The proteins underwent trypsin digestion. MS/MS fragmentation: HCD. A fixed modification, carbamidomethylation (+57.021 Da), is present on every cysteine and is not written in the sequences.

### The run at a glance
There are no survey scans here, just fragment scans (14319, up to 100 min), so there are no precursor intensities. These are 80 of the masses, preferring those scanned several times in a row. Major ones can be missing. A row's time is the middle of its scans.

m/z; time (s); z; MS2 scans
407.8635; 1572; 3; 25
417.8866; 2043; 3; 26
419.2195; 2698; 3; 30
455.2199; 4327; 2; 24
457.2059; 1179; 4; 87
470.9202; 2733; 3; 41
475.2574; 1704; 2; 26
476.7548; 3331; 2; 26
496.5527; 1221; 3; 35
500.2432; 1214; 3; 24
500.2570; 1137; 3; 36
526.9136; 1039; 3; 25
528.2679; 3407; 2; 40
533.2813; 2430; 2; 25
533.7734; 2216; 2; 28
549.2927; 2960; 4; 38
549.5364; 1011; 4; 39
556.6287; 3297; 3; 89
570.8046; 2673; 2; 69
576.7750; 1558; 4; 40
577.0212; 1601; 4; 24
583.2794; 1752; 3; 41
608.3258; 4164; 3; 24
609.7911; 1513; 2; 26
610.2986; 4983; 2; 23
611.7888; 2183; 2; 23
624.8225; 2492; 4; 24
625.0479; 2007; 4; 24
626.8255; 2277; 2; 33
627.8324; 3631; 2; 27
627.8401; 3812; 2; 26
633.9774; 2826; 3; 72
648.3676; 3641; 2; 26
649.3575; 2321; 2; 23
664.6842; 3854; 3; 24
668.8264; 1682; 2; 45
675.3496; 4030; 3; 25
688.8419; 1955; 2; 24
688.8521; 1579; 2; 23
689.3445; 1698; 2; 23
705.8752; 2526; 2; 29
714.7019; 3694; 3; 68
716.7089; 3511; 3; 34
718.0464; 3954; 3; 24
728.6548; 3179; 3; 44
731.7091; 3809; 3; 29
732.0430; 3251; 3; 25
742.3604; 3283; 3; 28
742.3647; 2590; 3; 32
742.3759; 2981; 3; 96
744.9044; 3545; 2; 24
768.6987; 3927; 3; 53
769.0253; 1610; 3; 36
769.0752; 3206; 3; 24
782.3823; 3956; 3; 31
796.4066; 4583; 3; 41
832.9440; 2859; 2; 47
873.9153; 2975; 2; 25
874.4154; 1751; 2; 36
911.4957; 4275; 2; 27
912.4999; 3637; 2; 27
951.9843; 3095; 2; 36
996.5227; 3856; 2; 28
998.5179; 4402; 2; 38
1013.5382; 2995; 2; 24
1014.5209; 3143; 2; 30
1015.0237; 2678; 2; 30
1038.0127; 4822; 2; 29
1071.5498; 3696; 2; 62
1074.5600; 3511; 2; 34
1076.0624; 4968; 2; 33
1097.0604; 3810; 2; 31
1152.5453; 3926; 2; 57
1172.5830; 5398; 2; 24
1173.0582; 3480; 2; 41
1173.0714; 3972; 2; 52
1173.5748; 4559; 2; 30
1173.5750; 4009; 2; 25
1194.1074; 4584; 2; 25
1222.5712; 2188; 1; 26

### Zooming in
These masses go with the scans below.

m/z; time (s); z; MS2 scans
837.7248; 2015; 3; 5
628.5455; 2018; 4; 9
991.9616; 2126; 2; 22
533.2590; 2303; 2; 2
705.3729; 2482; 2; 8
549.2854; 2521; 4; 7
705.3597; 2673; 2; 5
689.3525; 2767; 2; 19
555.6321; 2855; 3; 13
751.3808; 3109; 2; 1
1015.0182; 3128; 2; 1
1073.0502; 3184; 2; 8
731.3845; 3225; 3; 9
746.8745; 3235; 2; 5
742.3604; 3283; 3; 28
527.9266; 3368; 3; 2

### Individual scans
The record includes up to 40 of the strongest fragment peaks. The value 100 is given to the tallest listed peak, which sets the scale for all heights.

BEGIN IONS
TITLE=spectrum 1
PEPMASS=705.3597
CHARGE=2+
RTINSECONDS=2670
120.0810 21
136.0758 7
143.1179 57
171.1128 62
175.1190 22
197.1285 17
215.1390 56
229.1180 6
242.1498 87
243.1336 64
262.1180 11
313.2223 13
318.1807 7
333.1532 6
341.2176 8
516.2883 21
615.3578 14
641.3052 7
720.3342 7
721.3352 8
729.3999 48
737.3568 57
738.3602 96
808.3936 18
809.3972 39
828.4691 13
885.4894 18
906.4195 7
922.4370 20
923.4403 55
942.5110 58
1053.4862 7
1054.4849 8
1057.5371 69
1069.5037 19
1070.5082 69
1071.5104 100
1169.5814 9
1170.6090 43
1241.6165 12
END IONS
Peptide call: GIAVFNAPYSNTR (prob. 0.99)
Assigned peaks: imm. F = 120.08, imm. Y = 136.08, a2 = 143.12, b2 = 171.11, y1 = 175.12, b3 = 242.15, a4 = 313.22, internal-AVF = 318.18, internal-FNA = 333.15, b4 = 341.22, y6-NH3 = 720.33, y6 = 737.36, y7 = 808.39, y8 = 922.44, y9 = 1069.50

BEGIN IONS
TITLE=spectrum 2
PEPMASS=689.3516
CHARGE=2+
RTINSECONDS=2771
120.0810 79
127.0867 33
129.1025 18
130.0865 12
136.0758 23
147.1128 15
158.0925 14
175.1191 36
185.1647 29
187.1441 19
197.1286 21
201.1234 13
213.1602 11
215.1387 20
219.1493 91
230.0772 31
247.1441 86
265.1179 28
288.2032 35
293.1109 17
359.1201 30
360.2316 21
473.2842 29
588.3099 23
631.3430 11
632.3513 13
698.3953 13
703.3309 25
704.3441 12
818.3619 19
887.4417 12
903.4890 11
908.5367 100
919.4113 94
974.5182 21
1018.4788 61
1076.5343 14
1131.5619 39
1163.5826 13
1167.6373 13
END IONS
Peptide call: FVIVTDDDINAR (prob. 0.99)
Assigned peaks: imm. F = 120.08, y1-NH3 = 158.09, y1 = 175.12, internal-VI-CO = 185.16, internal-VT = 201.12, internal-VI = 213.16, a2 = 219.15, b2 = 247.14, b3 = 360.23, y4 = 473.28, y5 = 588.31, y6 = 703.33, y7 = 818.36, y8 = 919.41, y9 = 1018.48, y10 = 1131.56

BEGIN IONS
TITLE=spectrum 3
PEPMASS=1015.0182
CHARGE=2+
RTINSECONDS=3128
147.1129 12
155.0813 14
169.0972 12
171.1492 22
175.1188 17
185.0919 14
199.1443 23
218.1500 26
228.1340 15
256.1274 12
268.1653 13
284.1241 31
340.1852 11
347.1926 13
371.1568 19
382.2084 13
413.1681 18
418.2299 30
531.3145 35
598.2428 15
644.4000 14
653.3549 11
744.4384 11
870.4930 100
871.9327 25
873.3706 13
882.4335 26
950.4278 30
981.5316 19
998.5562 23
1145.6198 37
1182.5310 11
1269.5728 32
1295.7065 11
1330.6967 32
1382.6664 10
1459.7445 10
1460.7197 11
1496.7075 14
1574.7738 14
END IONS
Peptide call: VYHEEQFGPVIPVVPYR (prob. 0.25); else VYHEEQFGPLVPVVPYR (prob. 0.20)
The fragments do not clearly separate these candidates.
Assigned peaks (best match): y1 = 175.12

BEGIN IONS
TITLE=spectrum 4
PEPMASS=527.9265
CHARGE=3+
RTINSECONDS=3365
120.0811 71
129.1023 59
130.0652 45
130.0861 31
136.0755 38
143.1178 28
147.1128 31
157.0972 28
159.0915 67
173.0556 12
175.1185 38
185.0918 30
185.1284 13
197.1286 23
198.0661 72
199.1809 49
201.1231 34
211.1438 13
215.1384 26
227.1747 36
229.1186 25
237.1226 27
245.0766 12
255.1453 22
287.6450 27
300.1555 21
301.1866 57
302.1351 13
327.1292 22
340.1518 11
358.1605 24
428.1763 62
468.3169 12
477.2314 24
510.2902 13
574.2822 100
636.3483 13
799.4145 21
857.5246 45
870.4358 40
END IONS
Peptide call: TYDLEVWVPSQDK via the M+2 peak (prob. 0.70)
Assigned peaks: y1-H2O = 129.10, y1-NH3 = 130.09, imm. Y = 136.08, y1 = 147.11, imm. W = 159.09, a2 = 237.12, y5²⁺ = 287.65, internal-DLE-H2O = 340.15, internal-DLE = 358.16, internal-PSQD = 428.18, y4 = 477.23, y5 = 574.28

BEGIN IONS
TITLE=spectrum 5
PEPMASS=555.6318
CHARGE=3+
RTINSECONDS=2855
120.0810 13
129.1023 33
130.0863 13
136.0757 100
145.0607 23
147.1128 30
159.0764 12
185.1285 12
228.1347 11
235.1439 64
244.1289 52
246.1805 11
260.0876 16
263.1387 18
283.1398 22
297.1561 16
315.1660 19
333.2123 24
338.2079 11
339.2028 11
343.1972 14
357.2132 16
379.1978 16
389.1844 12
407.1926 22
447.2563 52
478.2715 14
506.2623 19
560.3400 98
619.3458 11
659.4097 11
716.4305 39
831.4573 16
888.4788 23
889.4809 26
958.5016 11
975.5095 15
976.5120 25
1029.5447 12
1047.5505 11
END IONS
Peptide call: VYSGVLASGDGVINSVK (prob. 0.99)
Assigned peaks: y1-H2O = 129.10, y1-NH3 = 130.09, imm. Y = 136.08, internal-SG = 145.06, y1 = 147.11, internal-AS = 159.08, internal-LA = 185.13, internal-IN = 228.13, a2 = 235.14, internal-SGV = 244.13, y2 = 246.18, internal-SGD = 260.09, b2 = 263.14, internal-INS-H2O = 297.16, internal-INS = 315.17, y3 = 333.21, internal-SGVL = 357.21, a4 = 379.20, b4-H2O = 389.18, b4 = 407.19, y4 = 447.26, b5 = 506.26, y5 = 560.34, b6 = 619.35, y6 = 659.41, y7 = 716.43, y8 = 831.46, y9 = 888.48, y10 = 975.51

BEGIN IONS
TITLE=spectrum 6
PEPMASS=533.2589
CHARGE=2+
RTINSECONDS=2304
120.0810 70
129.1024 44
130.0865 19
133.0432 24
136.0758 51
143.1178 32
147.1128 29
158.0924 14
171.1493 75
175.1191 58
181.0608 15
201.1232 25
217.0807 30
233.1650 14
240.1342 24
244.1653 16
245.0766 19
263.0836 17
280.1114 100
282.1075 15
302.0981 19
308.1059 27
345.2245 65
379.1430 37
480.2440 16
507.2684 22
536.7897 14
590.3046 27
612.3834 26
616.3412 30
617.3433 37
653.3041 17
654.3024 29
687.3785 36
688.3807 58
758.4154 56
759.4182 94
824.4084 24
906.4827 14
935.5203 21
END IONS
Peptide call: CFAAGVDGLR (prob. 0.99)
Assigned peaks: imm. F = 120.08, a1 = 133.04, y1-NH3 = 158.09, y1 = 175.12, a2 = 280.11, b2 = 308.11, y3 = 345.22, b3 = 379.14, y6 = 616.34, y7 = 687.38, y8 = 758.42

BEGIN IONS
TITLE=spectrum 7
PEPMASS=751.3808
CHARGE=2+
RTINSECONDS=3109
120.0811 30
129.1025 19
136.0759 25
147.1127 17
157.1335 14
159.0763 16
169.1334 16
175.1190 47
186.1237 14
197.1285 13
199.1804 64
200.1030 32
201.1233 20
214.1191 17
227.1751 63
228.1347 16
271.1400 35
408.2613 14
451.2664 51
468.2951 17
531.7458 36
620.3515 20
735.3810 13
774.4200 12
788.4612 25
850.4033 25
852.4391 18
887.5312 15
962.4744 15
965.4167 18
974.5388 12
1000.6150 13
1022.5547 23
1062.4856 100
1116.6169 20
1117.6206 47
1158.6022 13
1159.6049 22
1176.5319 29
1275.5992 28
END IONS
Peptide call: LIVNPDDDNAFLR (prob. 0.99)
Assigned peaks: imm. F = 120.08, y1 = 175.12, internal-VN-CO = 186.12, a2 = 199.18, internal-VN = 214.12, b2 = 227.18, y9²⁺ = 531.75, y5 = 620.35, y6 = 735.38, y7 = 850.40, y9 = 1062.49, y10 = 1176.53, y11 = 1275.60

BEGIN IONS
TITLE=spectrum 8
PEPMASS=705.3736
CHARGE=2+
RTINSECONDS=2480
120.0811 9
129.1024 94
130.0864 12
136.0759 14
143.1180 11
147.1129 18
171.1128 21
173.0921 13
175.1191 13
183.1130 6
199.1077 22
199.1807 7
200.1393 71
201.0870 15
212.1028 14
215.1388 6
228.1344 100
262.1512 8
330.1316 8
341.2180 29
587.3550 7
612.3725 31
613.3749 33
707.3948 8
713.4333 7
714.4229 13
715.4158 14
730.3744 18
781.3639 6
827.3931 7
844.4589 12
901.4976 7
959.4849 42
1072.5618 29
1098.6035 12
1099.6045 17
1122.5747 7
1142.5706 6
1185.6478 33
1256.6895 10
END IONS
Peptide call: TPNPTWTPPASIK (prob. 0.75)
Assigned peaks: y1-H2O = 129.10, y1-NH3 = 130.09, y1 = 147.11, a2 = 171.11, b2 = 199.11, y6 = 612.37, y7 = 713.43, b7-NH3 = 781.36

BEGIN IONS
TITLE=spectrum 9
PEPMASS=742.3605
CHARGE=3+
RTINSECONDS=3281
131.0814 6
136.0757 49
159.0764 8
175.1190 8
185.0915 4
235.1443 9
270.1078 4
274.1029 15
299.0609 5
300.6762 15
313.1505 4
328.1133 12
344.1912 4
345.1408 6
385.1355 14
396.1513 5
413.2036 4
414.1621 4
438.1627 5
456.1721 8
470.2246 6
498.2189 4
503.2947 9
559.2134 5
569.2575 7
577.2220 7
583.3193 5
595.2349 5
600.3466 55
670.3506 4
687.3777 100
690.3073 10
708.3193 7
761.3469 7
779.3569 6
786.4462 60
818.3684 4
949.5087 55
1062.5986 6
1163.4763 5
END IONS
Peptide call: SADASYLAGPDDIYVSPSQIR (prob. 0.99)
Assigned peaks: a2 = 131.08, imm. Y = 136.08, b2 = 159.08, y1 = 175.12, internal-SP = 185.09, internal-GPD = 270.11, b3 = 274.10, y5²⁺ = 300.68, internal-PSQ = 313.15, internal-PDD = 328.11, y6²⁺ = 344.19, b4 = 345.14, internal-GPDD = 385.14, b5-H2O = 414.16, y4 = 503.29, b6-H2O = 577.22, y5-NH3 = 583.32, b6 = 595.23, y5 = 600.35, y6-NH3 = 670.35, y6 = 687.38, b7-H2O = 690.31, b7 = 708.32, b8-H2O = 761.35, b8 = 779.36, y7 = 786.45, b9-H2O = 818.37, y8 = 949.51, y9 = 1062.60, b12 = 1163.48

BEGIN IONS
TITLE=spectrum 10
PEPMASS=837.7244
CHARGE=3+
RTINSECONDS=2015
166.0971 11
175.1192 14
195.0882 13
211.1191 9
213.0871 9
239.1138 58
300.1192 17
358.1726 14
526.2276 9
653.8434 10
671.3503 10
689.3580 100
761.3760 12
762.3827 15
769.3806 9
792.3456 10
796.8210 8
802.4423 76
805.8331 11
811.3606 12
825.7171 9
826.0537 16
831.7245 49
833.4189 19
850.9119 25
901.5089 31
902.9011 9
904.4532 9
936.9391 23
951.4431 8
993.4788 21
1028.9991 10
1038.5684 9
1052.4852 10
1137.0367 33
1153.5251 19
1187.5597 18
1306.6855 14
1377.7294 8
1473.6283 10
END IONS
Peptide call: HTSEALGDYCAGPNHVLPTSGTAR (prob. 0.99)
Assigned peaks: y1 = 175.12, a2 = 211.12, b2 = 239.11, b5 = 526.23, y13²⁺ = 653.84, y7-H2O = 671.35, y7 = 689.36, y15²⁺ = 769.38, y8 = 802.44, b15²⁺ = 805.83, b8 = 811.36, p-H2O³⁺ = 831.72, y16²⁺ = 850.91, y9 = 901.51, b17-H2O²⁺ = 902.90, y18²⁺ = 936.94, b18-H2O²⁺ = 951.44, y19²⁺ = 993.48, y20²⁺ = 1029.00, y10 = 1038.57, y22²⁺ = 1137.04, y23²⁺ = 1187.56, y13 = 1306.69, y14 = 1377.73

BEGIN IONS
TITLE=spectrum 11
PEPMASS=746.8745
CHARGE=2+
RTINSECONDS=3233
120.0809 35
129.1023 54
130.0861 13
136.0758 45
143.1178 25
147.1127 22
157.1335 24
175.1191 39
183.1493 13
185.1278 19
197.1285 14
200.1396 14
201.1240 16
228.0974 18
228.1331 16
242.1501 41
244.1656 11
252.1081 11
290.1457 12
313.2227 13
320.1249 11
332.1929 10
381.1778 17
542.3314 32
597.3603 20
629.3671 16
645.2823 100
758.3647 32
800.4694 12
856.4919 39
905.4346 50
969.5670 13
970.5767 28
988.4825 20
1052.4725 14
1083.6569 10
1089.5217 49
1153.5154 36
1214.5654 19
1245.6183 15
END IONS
Peptide call: unassigned

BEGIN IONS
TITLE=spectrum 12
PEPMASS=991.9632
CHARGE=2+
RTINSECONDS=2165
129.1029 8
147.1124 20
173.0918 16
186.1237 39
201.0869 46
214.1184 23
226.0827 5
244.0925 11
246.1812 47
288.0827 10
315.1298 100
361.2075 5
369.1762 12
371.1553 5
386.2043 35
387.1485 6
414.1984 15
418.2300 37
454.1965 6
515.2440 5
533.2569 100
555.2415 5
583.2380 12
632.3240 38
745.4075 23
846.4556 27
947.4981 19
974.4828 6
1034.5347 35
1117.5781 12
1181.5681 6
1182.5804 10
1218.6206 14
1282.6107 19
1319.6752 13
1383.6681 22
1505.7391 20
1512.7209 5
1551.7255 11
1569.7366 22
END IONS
Peptide call: AENVGETTM[Oxidation]STTLVN[Deamidated]GDVK (prob. 0.99)
Assigned peaks: y1-H2O = 129.10, y1 = 147.11, a2 = 173.09, internal-NV-CO = 186.12, b2 = 201.09, internal-NV = 214.12, internal-EN-H2O = 226.08, internal-EN = 244.09, y2 = 246.18, internal-N[Deamidated]GD = 288.08, b3 = 315.13, y3 = 361.21, a4 = 386.20, internal-VN[Deamidated]GD = 387.15, b4 = 414.20, y4 = 418.23, b5-NH3 = 454.20, y5-H2O = 515.24, y5 = 533.26, b6-NH3 = 583.24, y6 = 632.32, y7 = 745.41, y8 = 846.46, y9 = 947.50, y10 = 1034.53, y11-CH4SO = 1117.58, y11 = 1181.57, y12-CH4SO = 1218.62, y12 = 1282.61, y13-CH4SO = 1319.68, y13 = 1383.67, y15-CH4SO = 1505.74, y14 = 1512.72, y15-H2O = 1551.73, y15 = 1569.74

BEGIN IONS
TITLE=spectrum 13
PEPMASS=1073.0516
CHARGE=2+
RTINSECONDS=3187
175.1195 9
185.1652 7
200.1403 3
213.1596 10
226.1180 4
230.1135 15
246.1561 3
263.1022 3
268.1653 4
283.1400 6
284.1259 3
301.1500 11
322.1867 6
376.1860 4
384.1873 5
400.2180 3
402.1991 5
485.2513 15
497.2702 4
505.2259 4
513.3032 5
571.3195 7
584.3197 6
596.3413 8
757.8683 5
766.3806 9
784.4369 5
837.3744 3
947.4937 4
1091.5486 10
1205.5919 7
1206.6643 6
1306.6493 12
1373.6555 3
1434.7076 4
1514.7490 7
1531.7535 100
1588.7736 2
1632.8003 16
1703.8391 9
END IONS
Peptide call: LVTQATPQTNGSYSLVYFR (prob. 0.99)
Assigned peaks: y1 = 175.12, a2 = 185.17, b2 = 213.16, internal-PQ = 226.12, internal-TQ = 230.11, internal-TQA-H2O = 283.14, internal-TQA = 301.15, y2 = 322.19, internal-VTQA = 400.22, internal-TQAT = 402.20, y3 = 485.25, b5 = 513.30, y4 = 584.32, b6-H2O = 596.34, y13-NH3²⁺ = 757.87, y13²⁺ = 766.38, y6 = 784.44, y7 = 947.49, y9 = 1091.55, y10 = 1205.59, y11 = 1306.65, y12 = 1434.71, y13 = 1531.75, y14 = 1632.80, y15 = 1703.84

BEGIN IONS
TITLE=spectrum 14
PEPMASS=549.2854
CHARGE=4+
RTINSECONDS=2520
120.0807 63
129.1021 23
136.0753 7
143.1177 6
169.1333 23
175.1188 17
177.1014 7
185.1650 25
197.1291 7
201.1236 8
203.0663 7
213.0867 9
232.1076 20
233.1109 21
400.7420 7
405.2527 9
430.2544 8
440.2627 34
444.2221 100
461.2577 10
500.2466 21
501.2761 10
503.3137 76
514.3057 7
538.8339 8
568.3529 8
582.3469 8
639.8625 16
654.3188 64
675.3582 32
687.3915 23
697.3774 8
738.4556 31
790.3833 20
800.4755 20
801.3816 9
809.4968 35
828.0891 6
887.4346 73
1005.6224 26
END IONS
Peptide call: no reliable match

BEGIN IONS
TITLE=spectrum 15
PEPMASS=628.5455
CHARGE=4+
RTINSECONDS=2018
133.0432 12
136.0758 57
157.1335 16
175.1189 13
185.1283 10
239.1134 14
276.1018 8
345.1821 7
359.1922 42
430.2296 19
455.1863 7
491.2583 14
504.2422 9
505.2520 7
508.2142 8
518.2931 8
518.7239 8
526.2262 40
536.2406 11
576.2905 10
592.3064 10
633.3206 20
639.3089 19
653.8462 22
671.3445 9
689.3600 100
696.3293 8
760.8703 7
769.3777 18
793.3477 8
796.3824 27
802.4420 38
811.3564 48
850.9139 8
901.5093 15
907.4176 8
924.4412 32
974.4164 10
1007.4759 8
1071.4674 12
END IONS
Same neutral mass as scan 10, in a different charge state and at about the same time. Recurring here: scan 10's b8, y1, y7, y8, y9, y13²⁺, y15²⁺ and y16²⁺.
Peptide call: HTSEALGDYCAGPNHVLPTSGTAR (prob. 0.99)
Assigned peaks: imm. C(cam) = 133.04, imm. Y = 136.08, internal-AL-CO = 157.13, y1 = 175.12, internal-AL = 185.13, b2 = 239.11, y7²⁺ = 345.18, b4 = 455.19, y5 = 491.26, b5-H2O = 508.21, b5 = 526.23, y6 = 592.31, b6 = 639.31, y13²⁺ = 653.85, y7-H2O = 671.34, y7 = 689.36, b7 = 696.33, y15-NH3²⁺ = 760.87, y15²⁺ = 769.38, b8-H2O = 793.35, y8 = 802.44, b8 = 811.36, y16²⁺ = 850.91, y9 = 901.51, b9 = 974.42

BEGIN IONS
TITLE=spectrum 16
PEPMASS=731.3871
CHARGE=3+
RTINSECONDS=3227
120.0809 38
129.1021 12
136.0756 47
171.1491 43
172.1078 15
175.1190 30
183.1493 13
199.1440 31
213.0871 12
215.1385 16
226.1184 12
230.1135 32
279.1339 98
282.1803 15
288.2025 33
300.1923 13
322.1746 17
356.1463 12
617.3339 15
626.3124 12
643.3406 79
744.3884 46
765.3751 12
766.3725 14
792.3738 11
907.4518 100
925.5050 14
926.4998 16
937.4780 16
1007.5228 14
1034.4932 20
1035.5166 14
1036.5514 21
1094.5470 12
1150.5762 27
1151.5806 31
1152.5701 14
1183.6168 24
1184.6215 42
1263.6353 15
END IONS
Peptide call: VVTLTQATEVGSVYTPEEIR (prob. 0.90)
Assigned peaks: imm. Y = 136.08, a2 = 171.15, y1 = 175.12, b2 = 199.14, internal-TL = 215.14, internal-TQ = 230.11, b3-H2O = 282.18, y2 = 288.20, b3 = 300.19, y5²⁺ = 322.17, internal-PEE = 356.15, y5-NH3 = 626.31, y5 = 643.34, y6 = 744.39, y7 = 907.45, b9-H2O = 925.51, y10 = 1150.58, y10 M+1 = 1151.58

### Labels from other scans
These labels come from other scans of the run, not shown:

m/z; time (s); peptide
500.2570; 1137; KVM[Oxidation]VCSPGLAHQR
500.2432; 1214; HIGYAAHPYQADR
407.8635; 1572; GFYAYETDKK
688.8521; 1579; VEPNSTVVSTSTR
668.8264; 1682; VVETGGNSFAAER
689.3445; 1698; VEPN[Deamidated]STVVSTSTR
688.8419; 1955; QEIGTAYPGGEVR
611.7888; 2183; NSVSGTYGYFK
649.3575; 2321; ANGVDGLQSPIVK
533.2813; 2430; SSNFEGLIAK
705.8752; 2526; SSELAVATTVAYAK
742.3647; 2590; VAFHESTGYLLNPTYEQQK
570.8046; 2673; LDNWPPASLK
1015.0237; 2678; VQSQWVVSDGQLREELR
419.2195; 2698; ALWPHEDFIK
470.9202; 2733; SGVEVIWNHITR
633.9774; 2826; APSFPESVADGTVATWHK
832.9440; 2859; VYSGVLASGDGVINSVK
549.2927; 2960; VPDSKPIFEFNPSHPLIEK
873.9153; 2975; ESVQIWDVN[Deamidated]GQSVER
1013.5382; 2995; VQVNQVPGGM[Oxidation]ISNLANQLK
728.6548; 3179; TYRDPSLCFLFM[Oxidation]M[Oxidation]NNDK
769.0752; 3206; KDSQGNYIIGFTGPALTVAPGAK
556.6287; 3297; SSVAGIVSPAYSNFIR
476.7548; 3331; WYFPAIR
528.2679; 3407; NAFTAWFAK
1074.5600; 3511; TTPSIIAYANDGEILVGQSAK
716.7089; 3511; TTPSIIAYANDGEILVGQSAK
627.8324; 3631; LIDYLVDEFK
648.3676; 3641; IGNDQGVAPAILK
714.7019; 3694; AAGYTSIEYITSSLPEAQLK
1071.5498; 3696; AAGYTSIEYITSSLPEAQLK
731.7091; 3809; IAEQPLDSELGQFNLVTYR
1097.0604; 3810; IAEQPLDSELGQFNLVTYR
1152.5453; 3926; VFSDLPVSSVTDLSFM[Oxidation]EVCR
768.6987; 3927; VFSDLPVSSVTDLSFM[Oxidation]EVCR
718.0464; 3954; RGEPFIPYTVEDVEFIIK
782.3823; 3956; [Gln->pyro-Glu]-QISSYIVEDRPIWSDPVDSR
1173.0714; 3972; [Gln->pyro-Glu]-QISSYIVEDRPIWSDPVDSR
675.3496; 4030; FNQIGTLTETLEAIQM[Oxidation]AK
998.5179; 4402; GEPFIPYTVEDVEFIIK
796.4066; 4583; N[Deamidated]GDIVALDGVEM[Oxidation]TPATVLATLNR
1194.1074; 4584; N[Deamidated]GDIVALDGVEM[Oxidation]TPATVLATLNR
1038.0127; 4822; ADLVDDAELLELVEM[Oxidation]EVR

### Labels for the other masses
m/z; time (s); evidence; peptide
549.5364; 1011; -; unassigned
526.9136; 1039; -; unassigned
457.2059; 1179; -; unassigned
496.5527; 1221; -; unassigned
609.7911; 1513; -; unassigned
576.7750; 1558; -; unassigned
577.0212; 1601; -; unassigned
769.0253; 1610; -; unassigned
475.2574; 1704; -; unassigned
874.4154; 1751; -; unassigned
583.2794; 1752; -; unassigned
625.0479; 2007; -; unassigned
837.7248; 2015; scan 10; HTSEALGDYCAGPNHVLPTSGTAR
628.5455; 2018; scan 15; HTSEALGDYCAGPNHVLPTSGTAR
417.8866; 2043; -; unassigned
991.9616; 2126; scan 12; AENVGETTM[Oxidation]STTLVN[Deamidated]GDVK
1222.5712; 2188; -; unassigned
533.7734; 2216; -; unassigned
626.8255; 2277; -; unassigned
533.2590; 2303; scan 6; CFAAGVDGLR
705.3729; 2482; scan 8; TPNPTWTPPASIK (uncertain)
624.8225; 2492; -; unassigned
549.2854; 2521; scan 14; unassigned
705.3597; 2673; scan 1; GIAVFNAPYSNTR
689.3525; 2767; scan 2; FVIVTDDDINAR
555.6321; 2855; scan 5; VYSGVLASGDGVINSVK
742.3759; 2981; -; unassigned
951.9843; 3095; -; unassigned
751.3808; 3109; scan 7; LIVNPDDDNAFLR
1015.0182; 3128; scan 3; VYHEEQFGPVIPVVPYR (only a guess)
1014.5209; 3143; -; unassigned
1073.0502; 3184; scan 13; LVTQATPQTNGSYSLVYFR
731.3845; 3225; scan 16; VVTLTQATEVGSVYTPEEIR
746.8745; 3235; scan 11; unassigned
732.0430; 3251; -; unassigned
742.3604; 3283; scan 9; SADASYLAGPDDIYVSPSQIR
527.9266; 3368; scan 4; TYDLEVWVPSQDK via the M+2 peak (uncertain)
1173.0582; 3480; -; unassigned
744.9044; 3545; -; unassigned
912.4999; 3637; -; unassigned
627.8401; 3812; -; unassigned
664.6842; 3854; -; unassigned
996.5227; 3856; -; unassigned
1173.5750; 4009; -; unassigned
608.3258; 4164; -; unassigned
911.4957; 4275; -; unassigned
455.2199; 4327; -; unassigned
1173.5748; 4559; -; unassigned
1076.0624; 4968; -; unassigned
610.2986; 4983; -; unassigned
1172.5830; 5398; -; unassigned